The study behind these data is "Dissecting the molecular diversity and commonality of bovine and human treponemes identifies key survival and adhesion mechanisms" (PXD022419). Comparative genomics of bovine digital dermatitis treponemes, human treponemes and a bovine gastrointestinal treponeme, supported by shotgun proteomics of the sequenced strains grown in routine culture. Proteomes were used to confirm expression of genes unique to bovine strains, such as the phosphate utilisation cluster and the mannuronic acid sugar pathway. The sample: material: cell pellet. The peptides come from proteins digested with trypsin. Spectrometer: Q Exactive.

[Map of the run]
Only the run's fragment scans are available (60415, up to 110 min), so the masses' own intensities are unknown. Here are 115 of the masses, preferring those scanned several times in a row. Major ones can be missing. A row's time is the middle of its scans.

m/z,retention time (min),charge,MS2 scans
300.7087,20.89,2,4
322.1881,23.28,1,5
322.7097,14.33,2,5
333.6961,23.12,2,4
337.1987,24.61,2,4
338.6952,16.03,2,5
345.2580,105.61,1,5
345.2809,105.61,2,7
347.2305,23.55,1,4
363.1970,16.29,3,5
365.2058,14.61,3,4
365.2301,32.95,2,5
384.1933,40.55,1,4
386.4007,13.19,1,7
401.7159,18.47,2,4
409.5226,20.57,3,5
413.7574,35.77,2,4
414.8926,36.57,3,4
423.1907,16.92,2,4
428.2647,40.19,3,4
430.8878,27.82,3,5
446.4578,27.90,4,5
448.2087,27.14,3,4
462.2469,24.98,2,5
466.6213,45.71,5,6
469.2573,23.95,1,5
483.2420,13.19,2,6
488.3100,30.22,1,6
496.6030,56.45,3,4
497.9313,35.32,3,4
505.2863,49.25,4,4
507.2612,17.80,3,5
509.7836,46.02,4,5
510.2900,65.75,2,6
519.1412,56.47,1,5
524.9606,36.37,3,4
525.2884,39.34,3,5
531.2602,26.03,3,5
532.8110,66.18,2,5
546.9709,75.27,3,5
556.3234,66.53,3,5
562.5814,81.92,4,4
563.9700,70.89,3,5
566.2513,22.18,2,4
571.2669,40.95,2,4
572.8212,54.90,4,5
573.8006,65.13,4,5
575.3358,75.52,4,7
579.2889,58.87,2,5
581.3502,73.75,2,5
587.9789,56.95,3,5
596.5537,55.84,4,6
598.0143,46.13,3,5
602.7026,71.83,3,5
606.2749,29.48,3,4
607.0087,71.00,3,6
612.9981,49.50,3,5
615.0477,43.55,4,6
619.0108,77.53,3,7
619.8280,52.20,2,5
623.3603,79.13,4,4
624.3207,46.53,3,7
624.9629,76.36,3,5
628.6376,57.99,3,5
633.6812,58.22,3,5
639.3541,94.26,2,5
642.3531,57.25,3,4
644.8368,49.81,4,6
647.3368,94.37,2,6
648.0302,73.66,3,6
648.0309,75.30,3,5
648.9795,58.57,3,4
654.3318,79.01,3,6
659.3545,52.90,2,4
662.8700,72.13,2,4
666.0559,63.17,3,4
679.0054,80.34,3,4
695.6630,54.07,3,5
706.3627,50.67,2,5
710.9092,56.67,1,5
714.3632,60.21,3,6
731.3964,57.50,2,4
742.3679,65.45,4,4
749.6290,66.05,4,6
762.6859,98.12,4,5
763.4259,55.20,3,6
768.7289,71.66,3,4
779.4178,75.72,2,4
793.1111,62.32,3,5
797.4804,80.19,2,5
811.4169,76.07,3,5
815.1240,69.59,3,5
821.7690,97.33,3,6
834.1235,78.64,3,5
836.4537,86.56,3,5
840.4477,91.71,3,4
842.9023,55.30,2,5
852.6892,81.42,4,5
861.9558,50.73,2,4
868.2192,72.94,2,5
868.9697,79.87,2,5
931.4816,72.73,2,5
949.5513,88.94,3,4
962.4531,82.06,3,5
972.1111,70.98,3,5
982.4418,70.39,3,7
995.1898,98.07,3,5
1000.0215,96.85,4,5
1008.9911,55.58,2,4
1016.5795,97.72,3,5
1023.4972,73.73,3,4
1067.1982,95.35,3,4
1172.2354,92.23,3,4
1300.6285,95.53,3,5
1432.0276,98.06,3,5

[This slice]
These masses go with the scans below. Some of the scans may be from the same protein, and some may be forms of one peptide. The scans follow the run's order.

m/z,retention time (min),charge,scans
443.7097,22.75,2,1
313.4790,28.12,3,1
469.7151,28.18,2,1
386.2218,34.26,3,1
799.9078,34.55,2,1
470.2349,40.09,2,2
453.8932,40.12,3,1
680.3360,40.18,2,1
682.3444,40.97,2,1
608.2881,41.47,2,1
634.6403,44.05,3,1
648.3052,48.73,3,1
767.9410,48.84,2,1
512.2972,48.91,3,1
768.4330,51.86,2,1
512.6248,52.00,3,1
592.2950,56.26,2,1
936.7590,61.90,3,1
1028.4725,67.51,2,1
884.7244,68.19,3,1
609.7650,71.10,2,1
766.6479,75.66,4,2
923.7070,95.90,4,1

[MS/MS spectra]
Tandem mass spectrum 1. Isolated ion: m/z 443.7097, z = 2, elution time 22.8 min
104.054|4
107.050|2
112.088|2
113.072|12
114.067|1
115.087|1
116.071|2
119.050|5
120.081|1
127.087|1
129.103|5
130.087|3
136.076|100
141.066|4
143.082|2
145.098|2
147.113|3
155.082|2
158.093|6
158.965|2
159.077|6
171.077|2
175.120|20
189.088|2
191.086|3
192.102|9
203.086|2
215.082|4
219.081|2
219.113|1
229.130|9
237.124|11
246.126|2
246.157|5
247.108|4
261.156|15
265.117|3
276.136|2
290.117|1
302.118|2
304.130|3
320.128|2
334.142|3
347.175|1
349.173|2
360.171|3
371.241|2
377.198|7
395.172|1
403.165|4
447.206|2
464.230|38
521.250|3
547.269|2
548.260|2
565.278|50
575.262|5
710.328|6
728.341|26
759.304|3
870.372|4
First choice: GTYTSMAR [0.99]
What each peak is:
ion	m/z
imm. M	104.054
imm. R-NH3	112.088
imm. Y	136.076
b2-H2O	141.066
y1-NH3	158.093
b2	159.077
int. TS-H2O	171.077
y1	175.120
int. TS	189.088
int. SM-CO	191.086
int. MA	203.086
int. SM	219.081
y2-NH3	229.130
int. TY-CO	237.124
y2	246.157
int. TY-H2O	247.108
int. TY	265.117
int. SMA	290.117
int. TSM-H2O	302.118
b3-H2O	304.130
int. TSM	320.128
y3-NH3	360.171
y3	377.198
y4-NH3	447.206
y4	464.230
y5-H2O	547.269
y5	565.278
y6-H2O	710.328
y6	728.341

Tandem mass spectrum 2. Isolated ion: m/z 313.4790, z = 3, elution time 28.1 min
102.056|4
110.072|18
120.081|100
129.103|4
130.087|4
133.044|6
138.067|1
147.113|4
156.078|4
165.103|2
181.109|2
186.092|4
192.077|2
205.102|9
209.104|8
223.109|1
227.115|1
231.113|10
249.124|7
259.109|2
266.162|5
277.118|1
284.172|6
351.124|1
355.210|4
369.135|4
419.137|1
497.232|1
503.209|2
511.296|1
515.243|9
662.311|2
First choice: FEFC(+57.02)AHK [0.99]
What each peak is:
ion	m/z
imm. E	102.056
imm. H	110.072
imm. F	120.081
y1-H2O	129.103
y1-NH3	130.087
imm. C(cam)	133.044
y1	147.113
int. AH-CO	181.109
int. AH	209.104
a2	249.124
b2-H2O	259.109
y2-H2O	266.162
b2	277.118
y2	284.172
y3	355.210
int. C(+57.02)AH	369.135
y4-H2O	497.232
y4	515.243
y5	662.311

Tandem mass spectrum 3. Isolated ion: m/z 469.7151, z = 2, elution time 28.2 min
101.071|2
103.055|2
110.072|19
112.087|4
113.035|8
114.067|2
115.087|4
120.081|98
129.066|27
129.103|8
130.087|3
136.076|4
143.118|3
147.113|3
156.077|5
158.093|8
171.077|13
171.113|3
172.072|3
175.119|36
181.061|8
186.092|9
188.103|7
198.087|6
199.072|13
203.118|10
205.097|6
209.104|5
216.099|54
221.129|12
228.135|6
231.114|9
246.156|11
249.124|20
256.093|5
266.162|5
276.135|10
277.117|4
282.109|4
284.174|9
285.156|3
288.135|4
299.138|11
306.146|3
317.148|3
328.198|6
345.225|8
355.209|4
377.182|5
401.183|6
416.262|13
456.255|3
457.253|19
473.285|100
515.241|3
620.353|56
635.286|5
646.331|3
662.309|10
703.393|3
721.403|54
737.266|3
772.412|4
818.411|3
Same neutral mass as scan 2, at another charge and at about the same time. Shared peaks include that scan's b2, y1, y2, y3, y4 and y5.
First choice: FEFC(+57.02)AHK [0.99]
What each peak is:
ion	m/z
imm. H	110.072
imm. F	120.081
y1-H2O	129.103
y1-NH3	130.087
y1	147.113
a2	249.124
y2-H2O	266.162
b2	277.117
y2	284.174
y3	355.209
y4	515.241
y5	662.309
Further peaks fit a co-eluting peptide: TNTFGAVAR/2 at m/z 468.75, with y1 175.119, b2 216.099, y2 246.156, b3 317.148, y3 345.225, y4 416.262, y5 473.285, y6 620.353, y7 721.403

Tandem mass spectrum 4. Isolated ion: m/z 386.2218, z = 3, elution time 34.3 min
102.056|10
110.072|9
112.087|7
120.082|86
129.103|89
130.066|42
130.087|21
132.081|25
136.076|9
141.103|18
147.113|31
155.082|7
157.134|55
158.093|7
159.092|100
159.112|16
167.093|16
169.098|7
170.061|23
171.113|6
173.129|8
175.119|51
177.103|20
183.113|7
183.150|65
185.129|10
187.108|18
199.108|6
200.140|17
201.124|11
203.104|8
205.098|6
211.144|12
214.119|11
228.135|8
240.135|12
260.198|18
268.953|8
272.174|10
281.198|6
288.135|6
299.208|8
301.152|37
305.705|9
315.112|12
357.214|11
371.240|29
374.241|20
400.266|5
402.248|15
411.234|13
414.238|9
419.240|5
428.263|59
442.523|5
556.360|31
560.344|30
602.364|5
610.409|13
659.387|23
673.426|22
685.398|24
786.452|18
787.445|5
First choice: ALWTEKGPVR [0.99]
What each peak is:
ion	m/z
imm. E	102.056
imm. R-NH3	112.087
a2	157.134
y1-NH3	158.093
imm. W	159.092
y1	175.119
b2	185.129
y3	371.240
y4-NH3	411.234
y4	428.263
y5	556.360
y6	685.398
y7	786.452

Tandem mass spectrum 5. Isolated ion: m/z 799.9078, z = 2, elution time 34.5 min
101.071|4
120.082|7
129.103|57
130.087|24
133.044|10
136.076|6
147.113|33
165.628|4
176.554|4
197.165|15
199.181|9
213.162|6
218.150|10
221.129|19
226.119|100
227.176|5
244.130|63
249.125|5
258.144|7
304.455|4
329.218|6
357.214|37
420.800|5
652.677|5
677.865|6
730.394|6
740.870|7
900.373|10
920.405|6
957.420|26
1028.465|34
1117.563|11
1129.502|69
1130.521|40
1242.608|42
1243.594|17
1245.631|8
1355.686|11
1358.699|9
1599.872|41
First choice: GSVLITAGGENTATSAK with a sodium ion in place of a proton (+21.982 Da) (unlocalised) [0.40]
What each peak is:
ion	m/z
y1-H2O	129.103
y1-NH3	130.087
y1	147.113
int. LI-CO	199.181
int. VL	213.162
y2	218.150
b3-H2O	226.119
int. LI	227.176
b3	244.130
a4	329.218
b4	357.214
y10	957.420
y11	1028.465
y12	1129.502
y14	1355.686

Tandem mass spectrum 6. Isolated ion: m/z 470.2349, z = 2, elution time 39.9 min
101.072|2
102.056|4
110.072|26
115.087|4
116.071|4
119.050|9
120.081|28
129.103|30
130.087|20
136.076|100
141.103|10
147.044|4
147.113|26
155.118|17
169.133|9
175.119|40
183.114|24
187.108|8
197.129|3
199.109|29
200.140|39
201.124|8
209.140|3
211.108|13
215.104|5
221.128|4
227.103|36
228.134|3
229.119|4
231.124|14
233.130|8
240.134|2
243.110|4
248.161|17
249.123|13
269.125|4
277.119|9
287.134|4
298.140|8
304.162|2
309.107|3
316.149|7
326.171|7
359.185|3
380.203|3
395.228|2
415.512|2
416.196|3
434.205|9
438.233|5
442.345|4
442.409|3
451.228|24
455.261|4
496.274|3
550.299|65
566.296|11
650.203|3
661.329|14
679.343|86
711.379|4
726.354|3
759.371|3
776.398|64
First choice: YPEVFER [0.99]
What each peak is:
ion	m/z
imm. E	102.056
imm. F	120.081
imm. Y	136.076
y1	175.119
int. PE-CO	199.109
int. EV-CO	201.124
int. EV-H2O	211.108
int. PE	227.103
int. EV	229.119
a2	233.130
int. FE-CO	249.123
int. FE	277.119
y2-NH3	287.134
y2	304.162
int. PEV	326.171
y3-NH3	434.205
y3	451.228
y4	550.299
y5-H2O	661.329
y5	679.343
y6-NH3	759.371
y6	776.398

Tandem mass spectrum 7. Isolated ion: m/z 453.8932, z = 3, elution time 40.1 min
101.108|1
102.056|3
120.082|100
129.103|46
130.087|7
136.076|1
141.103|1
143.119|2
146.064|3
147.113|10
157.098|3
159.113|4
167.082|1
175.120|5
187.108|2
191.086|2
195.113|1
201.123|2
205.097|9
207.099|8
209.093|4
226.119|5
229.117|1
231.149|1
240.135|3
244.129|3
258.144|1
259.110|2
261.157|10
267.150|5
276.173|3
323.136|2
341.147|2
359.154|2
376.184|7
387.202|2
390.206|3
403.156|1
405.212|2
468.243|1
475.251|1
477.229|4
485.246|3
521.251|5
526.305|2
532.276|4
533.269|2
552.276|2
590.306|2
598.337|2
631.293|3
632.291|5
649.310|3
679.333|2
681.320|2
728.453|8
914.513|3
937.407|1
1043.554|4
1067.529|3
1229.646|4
First choice: FFKEEFGVDNK [0.99]
What each peak is:
ion	m/z
imm. K	101.108
imm. E	102.056
imm. F	120.082
y1-H2O	129.103
y1-NH3	130.087
y1	147.113
int. GV	157.098
int. FG	205.097
int. KE-H2O	240.135
y2-NH3	244.129
int. KE	258.144
y2	261.157
a2	267.150
int. FK	276.173
y3-NH3	359.154
y3	376.184
int. FKE-H2O	387.202
int. FKE	405.212
y4	475.251
y5	532.276
y9 2+	533.269
b4	552.276
y6	679.333
b5	681.320
y8	937.407

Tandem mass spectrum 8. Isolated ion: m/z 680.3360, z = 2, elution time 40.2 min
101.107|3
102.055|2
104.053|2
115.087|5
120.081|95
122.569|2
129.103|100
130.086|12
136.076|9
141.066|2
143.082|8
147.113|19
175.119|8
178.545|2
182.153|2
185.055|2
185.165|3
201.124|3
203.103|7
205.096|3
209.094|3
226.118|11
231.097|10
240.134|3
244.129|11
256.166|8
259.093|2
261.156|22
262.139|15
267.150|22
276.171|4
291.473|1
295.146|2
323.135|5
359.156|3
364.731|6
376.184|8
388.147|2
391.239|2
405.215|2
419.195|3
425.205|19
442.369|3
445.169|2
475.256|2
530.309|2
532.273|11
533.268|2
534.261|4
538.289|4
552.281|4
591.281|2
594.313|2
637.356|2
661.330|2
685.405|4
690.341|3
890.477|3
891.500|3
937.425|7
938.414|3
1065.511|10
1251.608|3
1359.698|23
Same neutral mass as scan 7, in a different charge state and at about the same time. The peaks in common include scan 7's b4, y1, y2, y3, y4, y5, y8 and y9 2+.
First choice: FFKEEFGVDNK [0.99]
What each peak is:
ion	m/z
imm. K	101.107
imm. E	102.055
imm. F	120.081
y1-H2O	129.103
y1-NH3	130.086
y1	147.113
int. FG	205.096
int. EE-CO	231.097
y2-NH3	244.129
int. EE	259.093
y2	261.156
a2	267.150
int. FK	276.171
b2	295.146
y3-NH3	359.156
y3	376.184
int. FKE	405.215
int. FGVD	419.195
y4	475.256
y5	532.273
y9 2+	533.268
b4-H2O	534.261
b4	552.281
y6-H2O	661.330
y8	937.425
y9	1065.511

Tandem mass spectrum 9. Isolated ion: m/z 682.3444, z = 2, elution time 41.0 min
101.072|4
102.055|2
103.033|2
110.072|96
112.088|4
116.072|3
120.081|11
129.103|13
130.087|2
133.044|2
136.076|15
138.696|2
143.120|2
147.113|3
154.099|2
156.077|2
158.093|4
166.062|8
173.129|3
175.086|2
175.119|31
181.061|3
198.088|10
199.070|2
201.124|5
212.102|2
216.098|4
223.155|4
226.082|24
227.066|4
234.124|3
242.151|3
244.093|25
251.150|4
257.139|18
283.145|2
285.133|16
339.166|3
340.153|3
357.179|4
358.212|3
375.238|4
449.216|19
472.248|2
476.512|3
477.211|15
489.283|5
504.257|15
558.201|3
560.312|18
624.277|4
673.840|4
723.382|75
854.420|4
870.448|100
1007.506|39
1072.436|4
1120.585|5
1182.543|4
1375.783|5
First choice: QDIHFYANSLR [0.99]
What each peak is:
ion	m/z
a1	101.072
imm. H	110.072
imm. R-NH3	112.088
imm. F	120.081
imm. Y	136.076
y1-NH3	158.093
int. SL-CO	173.129
y1	175.119
int. SL	201.124
a2	216.098
int. IH-CO	223.155
b2-H2O	226.082
b2-NH3	227.066
b2	244.093
int. IH	251.150
int. HF-CO	257.139
int. HF	285.133
b3-H2O	339.166
b3-NH3	340.153
b3	357.179
y3-NH3	358.212
y3	375.238
y4-NH3	472.248
b4-NH3	477.211
y4	489.283
y8 2+	504.257
y5	560.312
b5-NH3	624.277
prec-NH3 2+	673.840
y6	723.382
y7	870.448
y8	1007.506
y9	1120.585

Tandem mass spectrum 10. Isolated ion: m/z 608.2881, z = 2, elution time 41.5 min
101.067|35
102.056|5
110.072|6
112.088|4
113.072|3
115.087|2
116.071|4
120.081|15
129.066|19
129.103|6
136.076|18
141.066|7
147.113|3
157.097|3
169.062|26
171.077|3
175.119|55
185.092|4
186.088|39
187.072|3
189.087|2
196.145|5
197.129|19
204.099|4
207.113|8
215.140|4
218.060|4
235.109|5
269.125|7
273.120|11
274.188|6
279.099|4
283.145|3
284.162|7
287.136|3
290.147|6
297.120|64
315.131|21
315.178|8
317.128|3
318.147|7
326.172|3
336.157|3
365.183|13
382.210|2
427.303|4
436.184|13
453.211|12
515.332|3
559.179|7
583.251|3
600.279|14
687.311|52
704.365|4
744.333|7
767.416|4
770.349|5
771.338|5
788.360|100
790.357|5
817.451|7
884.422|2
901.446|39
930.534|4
First choice: EGQITSFYDR [0.99]
What each peak is:
ion	m/z
a1	102.056
imm. R-NH3	112.088
imm. F	120.081
imm. Y	136.076
b2-H2O	169.062
int. TS-H2O	171.077
y1	175.119
int. GQ	186.088
b2	187.072
int. TS	189.087
int. IT-H2O	197.129
int. SF-CO	207.113
int. IT	215.140
int. SF	235.109
y2-NH3	273.120
int. YD	279.099
a3	287.136
y2	290.147
b3-H2O	297.120
b3	315.131
int. TSF-H2O	318.147
int. TSF	336.157
y3-NH3	436.184
y3	453.211
y4-NH3	583.251
y4	600.279
y5	687.311
y6-H2O	770.349
y6-NH3	771.338
y6	788.360
y7-NH3	884.422
y7	901.446

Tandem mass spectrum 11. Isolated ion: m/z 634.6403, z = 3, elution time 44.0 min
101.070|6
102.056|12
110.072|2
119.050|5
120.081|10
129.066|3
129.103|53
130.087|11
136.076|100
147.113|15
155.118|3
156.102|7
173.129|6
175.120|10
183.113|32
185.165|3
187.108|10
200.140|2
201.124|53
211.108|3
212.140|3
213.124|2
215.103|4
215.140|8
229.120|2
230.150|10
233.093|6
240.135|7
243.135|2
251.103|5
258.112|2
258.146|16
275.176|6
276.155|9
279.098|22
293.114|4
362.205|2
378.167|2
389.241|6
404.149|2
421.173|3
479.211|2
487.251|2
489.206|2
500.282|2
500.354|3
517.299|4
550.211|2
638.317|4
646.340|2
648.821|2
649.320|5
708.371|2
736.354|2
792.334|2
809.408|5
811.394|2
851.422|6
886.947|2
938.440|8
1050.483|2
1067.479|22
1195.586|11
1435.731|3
First choice: EVYDVTKEEYEQIEK [0.99]
What each peak is:
ion	m/z
imm. Q	101.070
a1	102.056
y1-H2O	129.103
y1-NH3	130.087
imm. Y	136.076
y1	147.113
int. DV-CO	187.108
a2	201.124
b2-H2O	211.108
int. TK-H2O	212.140
int. DV	215.103
int. IE-CO	215.140
b2	229.120
int. TK	230.150
int. IE	243.135
int. YD-CO	251.103
y2-H2O	258.146
y2	276.155
int. YD	279.098
int. EY	293.114
int. VYD	378.167
y3	389.241
int. YEQ	421.173
int. YDVT	479.211
b4-H2O	489.206
y4	517.299
y5	646.340
y10 2+	648.821
y6	809.408
y14 2+	886.947
y7	938.440
y8-NH3	1050.483
y8	1067.479
y9	1195.586

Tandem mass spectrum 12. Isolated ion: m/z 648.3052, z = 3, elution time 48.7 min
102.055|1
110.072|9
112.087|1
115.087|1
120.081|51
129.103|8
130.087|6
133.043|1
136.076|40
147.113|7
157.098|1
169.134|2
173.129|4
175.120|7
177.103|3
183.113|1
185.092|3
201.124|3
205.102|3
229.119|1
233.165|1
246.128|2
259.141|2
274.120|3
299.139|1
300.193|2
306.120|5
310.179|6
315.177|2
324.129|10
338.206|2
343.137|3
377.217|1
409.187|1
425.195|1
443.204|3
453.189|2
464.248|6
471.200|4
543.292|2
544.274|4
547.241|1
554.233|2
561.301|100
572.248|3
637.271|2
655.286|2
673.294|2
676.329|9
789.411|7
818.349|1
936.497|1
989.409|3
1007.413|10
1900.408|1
First choice: EGHFTTYNGFLDPSTTR [0.99]
What each peak is:
ion	m/z
a1	102.055
imm. H	110.072
imm. R-NH3	112.087
imm. F	120.081
imm. Y	136.076
int. PS-CO	157.098
y1	175.120
int. PS	185.092
int. LD-CO	201.124
int. LD	229.119
y2-NH3	259.141
b3-H2O	306.120
b3	324.129
y3	377.217
a4	443.204
b4-H2O	453.189
y4	464.248
b4	471.200
y5-H2O	543.292
y5-NH3	544.274
b5-H2O	554.233
y5	561.301
b5	572.248
b6-H2O	655.286
b6	673.294
y6	676.329
y7	789.411
b7-H2O	818.349
b9-H2O	989.409
b9	1007.413

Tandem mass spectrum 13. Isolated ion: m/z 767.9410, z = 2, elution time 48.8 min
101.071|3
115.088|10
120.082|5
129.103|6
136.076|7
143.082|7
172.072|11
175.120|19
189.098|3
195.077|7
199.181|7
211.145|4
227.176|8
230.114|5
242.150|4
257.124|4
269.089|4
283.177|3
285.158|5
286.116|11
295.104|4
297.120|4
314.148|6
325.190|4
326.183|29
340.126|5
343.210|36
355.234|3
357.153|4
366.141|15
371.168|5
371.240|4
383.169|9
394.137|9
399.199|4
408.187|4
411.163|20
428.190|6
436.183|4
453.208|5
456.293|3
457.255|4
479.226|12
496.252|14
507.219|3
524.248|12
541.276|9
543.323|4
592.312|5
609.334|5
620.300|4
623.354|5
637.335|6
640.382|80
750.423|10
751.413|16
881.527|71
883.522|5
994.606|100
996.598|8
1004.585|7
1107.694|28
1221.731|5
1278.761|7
First choice: AANGNILIQPSIPAR [0.99]
What each peak is:
ion	m/z
imm. Q	101.071
a2	115.088
b2	143.082
int. NG	172.072
y1	175.120
int. IL-CO	199.181
int. IP	211.145
int. IL	227.176
int. IQ	242.150
b3	257.124
int. GNI	285.158
int. NGN	286.116
b4-NH3	297.120
b4	314.148
y3-NH3	326.183
y3	343.210
int. LIQ	355.234
int. ANGN	357.153
int. NGNI	399.199
b5-NH3	411.163
b5	428.190
y4	456.293
b6-NH3	524.248
b6	541.276
y5	543.323
y6-NH3	623.354
b7-NH3	637.335
y6	640.382
b8-NH3	750.423
y7-NH3	751.413
y8	881.527
y9	994.606
y10	1107.694
y11	1221.731
y12	1278.761

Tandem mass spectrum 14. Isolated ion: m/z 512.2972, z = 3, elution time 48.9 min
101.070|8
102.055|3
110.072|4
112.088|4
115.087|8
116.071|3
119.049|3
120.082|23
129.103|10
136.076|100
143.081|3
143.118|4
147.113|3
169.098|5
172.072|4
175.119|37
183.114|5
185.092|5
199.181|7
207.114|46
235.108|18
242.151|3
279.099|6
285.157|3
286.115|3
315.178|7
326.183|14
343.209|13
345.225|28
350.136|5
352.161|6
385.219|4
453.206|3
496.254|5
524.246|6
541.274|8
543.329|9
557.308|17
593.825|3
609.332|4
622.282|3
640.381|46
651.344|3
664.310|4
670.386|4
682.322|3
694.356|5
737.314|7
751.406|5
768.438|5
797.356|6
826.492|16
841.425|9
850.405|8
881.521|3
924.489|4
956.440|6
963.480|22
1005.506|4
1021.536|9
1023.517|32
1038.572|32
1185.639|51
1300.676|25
Same neutral mass as scan 13, at another charge and at about the same time. Shared peaks include that scan's b2, b6, y1, y3, y5, y6 and y8.
First choice: AANGNILIQPSIPAR [0.99]
What each peak is:
ion	m/z
imm. Q	101.070
imm. R-NH3	112.088
a2	115.087
b2	143.081
y1	175.119
int. GNI	285.157
int. NGN	286.115
y3-NH3	326.183
y3	343.209
b6-NH3	524.246
b6	541.274
y5	543.329
y6	640.381
y7-NH3	751.406
y7	768.438
y8	881.521
Further peaks fit a co-eluting peptide: AYDFPDRIPDAVR/3 at m/z 512.26, with b2 235.108, y3 345.225, b3 350.136, y5 557.308, y6 670.386, y7 826.492, y9 1038.572, y10 1185.639

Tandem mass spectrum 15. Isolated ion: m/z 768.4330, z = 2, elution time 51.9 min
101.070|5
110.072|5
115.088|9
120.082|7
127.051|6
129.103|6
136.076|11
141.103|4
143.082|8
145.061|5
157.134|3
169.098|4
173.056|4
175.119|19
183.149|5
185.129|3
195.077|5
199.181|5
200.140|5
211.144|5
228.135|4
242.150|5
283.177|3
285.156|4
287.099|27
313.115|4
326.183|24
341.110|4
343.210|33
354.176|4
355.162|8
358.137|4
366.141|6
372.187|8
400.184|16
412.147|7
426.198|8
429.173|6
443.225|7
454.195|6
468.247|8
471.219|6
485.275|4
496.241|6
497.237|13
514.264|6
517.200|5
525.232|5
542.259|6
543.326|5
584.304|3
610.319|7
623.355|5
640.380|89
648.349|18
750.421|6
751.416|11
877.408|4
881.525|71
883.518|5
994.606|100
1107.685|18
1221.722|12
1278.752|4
Against scan 14, the neutral mass is about 0.98 Da heavier. The peaks in common include scan 14's b2, y1, y3, y5, y6 and y8. Moved by the same mass: that scan's b6 to 542.259.
First choice: AAN(+0.98)GNILIQPSIPAR [0.98]
What each peak is:
ion	m/z
imm. Q	101.070
a2	115.088
int. PA-CO	141.103
b2	143.082
int. N(+0.98)G-CO	145.061
int. PA	169.098
int. N(+0.98)G	173.056
y1	175.119
int. IP-CO	183.149
int. NI-CO	200.140
int. IP	211.144
int. NI	228.135
int. IQ	242.150
int. GNI	285.156
int. N(+0.98)GN	287.099
y3-NH3	326.183
y3	343.210
int. AN(+0.98)GN	358.137
int. N(+0.98)GNI	400.184
b5-NH3	412.147
b5	429.173
a6	514.264
b6-NH3	525.232
b6	542.259
y5	543.326
y6-NH3	623.355
y6	640.380
b8-H2O	750.421
y7-NH3	751.416
y8	881.525
y9	994.606
y10	1107.685
y11	1221.722
y12	1278.752

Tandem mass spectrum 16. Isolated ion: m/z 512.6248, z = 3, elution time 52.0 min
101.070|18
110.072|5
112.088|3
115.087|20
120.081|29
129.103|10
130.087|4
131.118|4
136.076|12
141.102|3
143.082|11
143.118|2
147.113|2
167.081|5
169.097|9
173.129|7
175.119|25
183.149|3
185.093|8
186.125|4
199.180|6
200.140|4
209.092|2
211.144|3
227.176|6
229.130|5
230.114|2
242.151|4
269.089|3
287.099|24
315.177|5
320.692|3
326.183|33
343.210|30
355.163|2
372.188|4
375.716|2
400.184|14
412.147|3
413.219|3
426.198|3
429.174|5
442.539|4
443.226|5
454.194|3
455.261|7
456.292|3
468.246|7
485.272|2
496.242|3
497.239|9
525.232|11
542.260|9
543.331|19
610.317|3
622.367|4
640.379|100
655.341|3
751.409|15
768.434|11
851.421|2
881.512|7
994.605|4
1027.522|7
The same neutral mass as scan 15, at another charge and at about the same time. The peaks in common include that scan's b5, b6, y1, y3, y5, y6, y8 and y9.
First choice: AAN(+0.98)GNILIQPSIPAR [0.95]
What each peak is:
ion	m/z
imm. Q	101.070
imm. R-NH3	112.088
a2	115.087
int. PA-CO	141.102
b2	143.082
int. PS-H2O	167.081
int. PA	169.097
y1	175.119
int. IP-CO	183.149
int. PS	185.093
int. IL-CO	199.180
int. IP	211.144
int. IL	227.176
y2-NH3	229.130
a3	230.114
int. IQ	242.151
int. N(+0.98)GN	287.099
y6 2+	320.692
y3-NH3	326.183
y3	343.210
y7-H2O 2+	375.716
int. N(+0.98)GNI	400.184
b5-NH3	412.147
b5	429.174
y4	456.292
b6-NH3	525.232
b6	542.260
y5	543.331
y6-H2O	622.367
y6	640.379
b7	655.341
b8-NH3	751.409
b8	768.434
y8	881.512
y9	994.605

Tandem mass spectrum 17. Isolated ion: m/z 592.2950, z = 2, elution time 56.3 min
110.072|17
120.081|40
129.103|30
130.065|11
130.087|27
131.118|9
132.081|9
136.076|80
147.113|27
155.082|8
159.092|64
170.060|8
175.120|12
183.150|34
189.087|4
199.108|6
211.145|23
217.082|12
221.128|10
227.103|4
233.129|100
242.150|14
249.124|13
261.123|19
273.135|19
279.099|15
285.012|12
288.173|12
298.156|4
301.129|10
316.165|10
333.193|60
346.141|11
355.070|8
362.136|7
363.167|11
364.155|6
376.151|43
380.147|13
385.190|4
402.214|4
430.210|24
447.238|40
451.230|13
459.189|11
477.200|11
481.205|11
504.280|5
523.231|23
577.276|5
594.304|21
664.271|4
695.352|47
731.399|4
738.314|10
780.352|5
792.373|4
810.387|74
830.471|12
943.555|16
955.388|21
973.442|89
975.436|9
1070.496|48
First choice: LPYDTFNWK [0.99]
What each peak is:
ion	m/z
imm. F	120.081
y1-H2O	129.103
y1-NH3	130.087
imm. Y	136.076
y1	147.113
imm. W	159.092
a2	183.150
int. DT-CO	189.087
b2	211.145
int. DT	217.082
int. TF-CO	221.128
int. PY-CO	233.129
int. TF	249.124
int. PY	261.123
int. NW-CO	273.135
int. YD	279.099
int. NW	301.129
y2-NH3	316.165
y2	333.193
int. YDT-H2O	362.136
int. TFN	363.167
int. PYD	376.151
int. YDT	380.147
y3-NH3	430.210
y3	447.238
int. PYDT	477.200
y4-NH3	577.276
y4	594.304
y5	695.352
int. PYDTFN	738.314
y6-H2O	792.373
y6	810.387
y7	973.442
y8	1070.496

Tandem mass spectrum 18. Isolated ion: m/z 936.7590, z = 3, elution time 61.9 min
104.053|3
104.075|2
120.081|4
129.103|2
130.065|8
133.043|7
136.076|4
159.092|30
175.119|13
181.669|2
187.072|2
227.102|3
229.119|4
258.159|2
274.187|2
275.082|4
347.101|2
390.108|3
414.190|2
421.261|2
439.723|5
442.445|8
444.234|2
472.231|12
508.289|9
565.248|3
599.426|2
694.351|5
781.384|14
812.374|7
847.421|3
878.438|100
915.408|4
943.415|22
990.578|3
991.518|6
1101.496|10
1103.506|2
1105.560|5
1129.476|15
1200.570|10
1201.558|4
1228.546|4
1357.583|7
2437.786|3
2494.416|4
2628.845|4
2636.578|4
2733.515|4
First choice: RWEPEGGMWVEADC(+57.02)NLPSGESFVR [0.99]
What each peak is:
ion	m/z
imm. M	104.053
imm. F	120.081
imm. C(cam)	133.043
imm. W	159.092
y1	175.119
int. EG	187.072
int. EP	227.102
int. VE	229.119
y2	274.187
int. C(+57.02)N	275.082
int. ADC(+57.02)	347.101
int. DC(+57.02)N	390.108
y3	421.261
y8 2+	439.723
a3	444.234
b3	472.231
y4	508.289
b9 2+	565.248
y6	694.351
y7	781.384
b7	812.374
y8	878.438
b8	943.415
y9	991.518
a9	1101.496
y10	1105.560
b9	1129.476
a10	1200.570
b10	1228.546
b11	1357.583

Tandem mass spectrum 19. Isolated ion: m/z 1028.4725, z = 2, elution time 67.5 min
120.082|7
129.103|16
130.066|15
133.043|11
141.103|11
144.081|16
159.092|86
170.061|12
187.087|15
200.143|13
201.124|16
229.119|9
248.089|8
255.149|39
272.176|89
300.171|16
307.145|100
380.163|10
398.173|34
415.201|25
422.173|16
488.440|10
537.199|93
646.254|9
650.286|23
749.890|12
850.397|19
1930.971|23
First choice: WIDLSEGNYGASLLN(+0.98)DC(+57.02)K [0.90]
What each peak is:
ion	m/z
y1-H2O	129.103
imm. C(cam)	133.043
imm. W	159.092
int. LS	201.124
int. ID	229.119
a2	272.176
b2	300.171
y2	307.145
b3	415.201
y3	422.173
y4	537.199
y5	650.286
y7	850.397

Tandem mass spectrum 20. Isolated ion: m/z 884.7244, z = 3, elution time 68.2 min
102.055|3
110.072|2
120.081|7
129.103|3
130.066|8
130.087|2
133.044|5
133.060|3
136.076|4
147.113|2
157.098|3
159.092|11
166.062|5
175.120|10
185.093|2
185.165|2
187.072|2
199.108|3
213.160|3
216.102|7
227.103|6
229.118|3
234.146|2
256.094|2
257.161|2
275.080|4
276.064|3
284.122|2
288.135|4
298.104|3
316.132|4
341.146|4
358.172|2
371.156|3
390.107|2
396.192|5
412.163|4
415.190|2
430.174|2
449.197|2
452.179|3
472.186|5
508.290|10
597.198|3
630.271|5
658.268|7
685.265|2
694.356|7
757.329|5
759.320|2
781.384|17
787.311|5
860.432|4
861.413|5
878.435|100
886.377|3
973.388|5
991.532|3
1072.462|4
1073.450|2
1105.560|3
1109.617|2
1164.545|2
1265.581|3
Relative to scan 18, this peptide measures about 156.10 Da lighter. The peaks in common include scan 18's y1, y4, y6, y7, y8, y9 and y10. Moved by the same mass: scan 18's b3 to 316.132 (b2 here), b8 to 787.311 (b7 here), b9 to 973.388 (b8 here), b10 to 1072.462 (b9 here).
First choice: WEPEGGMWVEADC(+57.02)NLPSGESFVR [0.99]
What each peak is:
ion	m/z
imm. E	102.055
imm. F	120.081
imm. C(cam)	133.044
int. PS-CO	157.098
imm. W	159.092
y1	175.120
int. PS	185.093
int. EG	187.072
int. EP-CO	199.108
int. EP	227.103
int. VE	229.118
y2-NH3	257.161
int. C(+57.02)N	275.080
int. DC(+57.02)	276.064
a2	288.135
b2	316.132
int. PEGG	341.146
int. PSGE	371.156
int. DC(+57.02)N	390.107
int. PEGGM	472.186
y4	508.290
int. PEGGMW	658.268
y6	694.356
a7	759.320
y7	781.384
b7	787.311
y8-H2O	860.432
y8-NH3	861.413
y8	878.435
b8	973.388
y9	991.532
b9	1072.462
y10	1105.560
y11	1265.581

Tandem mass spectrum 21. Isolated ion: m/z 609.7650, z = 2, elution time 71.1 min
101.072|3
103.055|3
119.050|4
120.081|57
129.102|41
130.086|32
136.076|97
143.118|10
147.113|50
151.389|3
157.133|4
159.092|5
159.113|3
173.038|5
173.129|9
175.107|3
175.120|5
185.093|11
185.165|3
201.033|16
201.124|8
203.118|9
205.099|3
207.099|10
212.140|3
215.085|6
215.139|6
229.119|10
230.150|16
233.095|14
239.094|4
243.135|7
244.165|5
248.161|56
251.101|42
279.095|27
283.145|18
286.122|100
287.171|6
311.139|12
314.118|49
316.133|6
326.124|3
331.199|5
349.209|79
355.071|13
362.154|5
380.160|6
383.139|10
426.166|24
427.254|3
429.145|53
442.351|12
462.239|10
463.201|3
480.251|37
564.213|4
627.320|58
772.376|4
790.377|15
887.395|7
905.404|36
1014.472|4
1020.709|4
First choice: C(+39.99)GIDYFMTTK [0.75]
What each peak is:
ion	m/z
imm. F	120.081
y1-H2O	129.102
y1-NH3	130.086
imm. Y	136.076
y1	147.113
a2	173.038
b2	201.033
int. ID-CO	201.124
int. MT-H2O	215.085
int. ID	229.119
y2-H2O	230.150
int. MT	233.095
y2	248.161
int. YF-CO	283.145
a3	286.122
int. YF	311.139
b3	314.118
y3-H2O	331.199
y3	349.209
int. DYF	426.166
b4	429.145
y4-H2O	462.239
y4	480.251
y5	627.320
y6-H2O	772.376
y6	790.377
y7-H2O	887.395
y7	905.404

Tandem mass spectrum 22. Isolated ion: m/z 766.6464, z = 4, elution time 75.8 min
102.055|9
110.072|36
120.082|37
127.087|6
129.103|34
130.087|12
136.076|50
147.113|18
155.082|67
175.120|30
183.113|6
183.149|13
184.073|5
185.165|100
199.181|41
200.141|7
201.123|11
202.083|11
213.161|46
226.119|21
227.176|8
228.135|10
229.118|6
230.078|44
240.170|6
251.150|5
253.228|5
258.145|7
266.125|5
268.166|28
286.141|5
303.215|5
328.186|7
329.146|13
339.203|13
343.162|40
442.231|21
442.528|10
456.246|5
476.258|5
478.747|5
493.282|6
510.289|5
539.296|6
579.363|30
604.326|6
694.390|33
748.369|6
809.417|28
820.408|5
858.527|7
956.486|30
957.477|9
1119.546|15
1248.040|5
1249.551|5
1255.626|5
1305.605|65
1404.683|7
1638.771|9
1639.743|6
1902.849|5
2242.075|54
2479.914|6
First choice: LVNDLPGLPQLHQSFVGEYFDDLYKR [0.99]
What each peak is:
ion	m/z
imm. E	102.055
imm. H	110.072
imm. F	120.082
int. PG-CO	127.087
imm. Y	136.076
int. PG	155.082
y1	175.120
a2	185.165
int. DL-CO	201.123
int. ND-CO	202.083
b2	213.161
int. PQ	226.119
int. DL	229.118
int. ND	230.078
int. LH	251.150
int. HQ	266.125
int. LPG	268.166
int. VGE	286.141
y2	303.215
int. VND	329.146
int. LPQ	339.203
int. NDL	343.162
b4	442.231
y7 2+	478.747
int. PGLPQ	493.282
y4	579.363
int. PQLHQ	604.326
y5	694.390
y6	809.417
y7	956.486
y8	1119.546
y10	1305.605
y11	1404.683
y13	1638.771

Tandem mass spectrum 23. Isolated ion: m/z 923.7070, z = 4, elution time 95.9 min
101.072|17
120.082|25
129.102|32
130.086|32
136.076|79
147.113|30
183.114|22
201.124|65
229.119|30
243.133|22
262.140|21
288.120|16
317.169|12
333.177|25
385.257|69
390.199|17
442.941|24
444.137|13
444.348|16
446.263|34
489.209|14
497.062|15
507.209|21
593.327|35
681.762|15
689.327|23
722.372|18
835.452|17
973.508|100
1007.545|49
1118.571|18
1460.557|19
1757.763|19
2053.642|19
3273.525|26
First choice: EVYDVTKEEYEQIEKDC(+57.02)TALLQTALEFIADK [0.90]
What each peak is:
ion	m/z
imm. Q	101.072
imm. F	120.082
y1-H2O	129.102
y1-NH3	130.086
imm. Y	136.076
y1	147.113
a2	201.124
b2	229.119
int. IE	243.133
y2	262.140
y3	333.177
y4	446.263
b4	507.209
y5	593.327
y6	722.372
y7	835.452
y9	1007.545
y10-NH3	1118.571

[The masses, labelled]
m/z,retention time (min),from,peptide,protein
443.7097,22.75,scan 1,GTYTSMAR,Alpha-mannosidase (A0AAE6ISU0)
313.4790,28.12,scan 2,FEFC(+57.02)AHK,Alpha-mannosidase (A0AAE6ISU0)
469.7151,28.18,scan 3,FEFC(+57.02)AHK,Alpha-mannosidase (A0AAE6ISU0)
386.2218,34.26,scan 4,ALWTEKGPVR,Alpha-mannosidase (A0AAE6ISU0)
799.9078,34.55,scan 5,"GSVLITAGGENTATSAK plus a sodium ion in place of a proton (+21.982 Da), site not determined (only a guess)","Alpha-mannosidase (A0AAE6ISU0), if the peptide is right"
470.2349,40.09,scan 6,YPEVFER,Alpha-mannosidase (A0AAE6ISU0)
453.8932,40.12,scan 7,FFKEEFGVDNK,Alpha-mannosidase (A0AAE6ISU0)
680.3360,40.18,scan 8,FFKEEFGVDNK,Alpha-mannosidase (A0AAE6ISU0)
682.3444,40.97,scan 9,QDIHFYANSLR,Alpha-mannosidase (A0AAE6ISU0)
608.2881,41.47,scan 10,EGQITSFYDR,Alpha-mannosidase (A0AAE6ISU0)
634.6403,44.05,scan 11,EVYDVTKEEYEQIEK,Alpha-mannosidase (A0AAE6ISU0)
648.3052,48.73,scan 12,EGHFTTYNGFLDPSTTR,Alpha-mannosidase (A0AAE6ISU0)
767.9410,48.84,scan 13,AANGNILIQPSIPAR,Alpha-mannosidase (A0AAE6ISU0)
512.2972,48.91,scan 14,AANGNILIQPSIPAR,Alpha-mannosidase (A0AAE6ISU0)
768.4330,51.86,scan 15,AAN(+0.98)GNILIQPSIPAR,Alpha-mannosidase (A0AAE6ISU0)
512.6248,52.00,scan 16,AAN(+0.98)GNILIQPSIPAR,Alpha-mannosidase (A0AAE6ISU0)
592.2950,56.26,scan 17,LPYDTFNWK,Alpha-mannosidase (A0AAE6ISU0)
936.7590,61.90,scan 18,RWEPEGGMWVEADC(+57.02)NLPSGESFVR,Alpha-mannosidase (A0AAE6ISU0)
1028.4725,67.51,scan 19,WIDLSEGNYGASLLN(+0.98)DC(+57.02)K,Alpha-mannosidase (A0AAE6ISU0)
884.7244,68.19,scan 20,WEPEGGMWVEADC(+57.02)NLPSGESFVR,Alpha-mannosidase (A0AAE6ISU0)
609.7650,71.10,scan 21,C(+39.99)GIDYFMTTK (uncertain),"Alpha-mannosidase (A0AAE6ISU0), if the peptide is right"
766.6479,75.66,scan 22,LVNDLPGLPQLHQSFVGEYFDDLYKR,Alpha-mannosidase (A0AAE6ISU0)
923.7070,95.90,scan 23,EVYDVTKEEYEQIEKDC(+57.02)TALLQTALEFIADK,Alpha-mannosidase (A0AAE6ISU0)

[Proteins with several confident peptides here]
- Scans 1, 2, 3, 4, 6, 7, 8, 9, 10, 11, 12, 13, 14, 15, 16, 17, 18, 19, 20, 22 and 23: 16 peptides of Alpha-mannosidase (FUT82_03790, A0AAE6ISU0, Treponema phagedenis). These scans cover residues 293-299, 308-331, 339-349, 388-396, 418-434, 473-498, 519-526, 583-613, 658-672, 713-722, 770-779, 795-805 and 858-882 of its 1040 residues. Scans 5 and 21 may belong here too.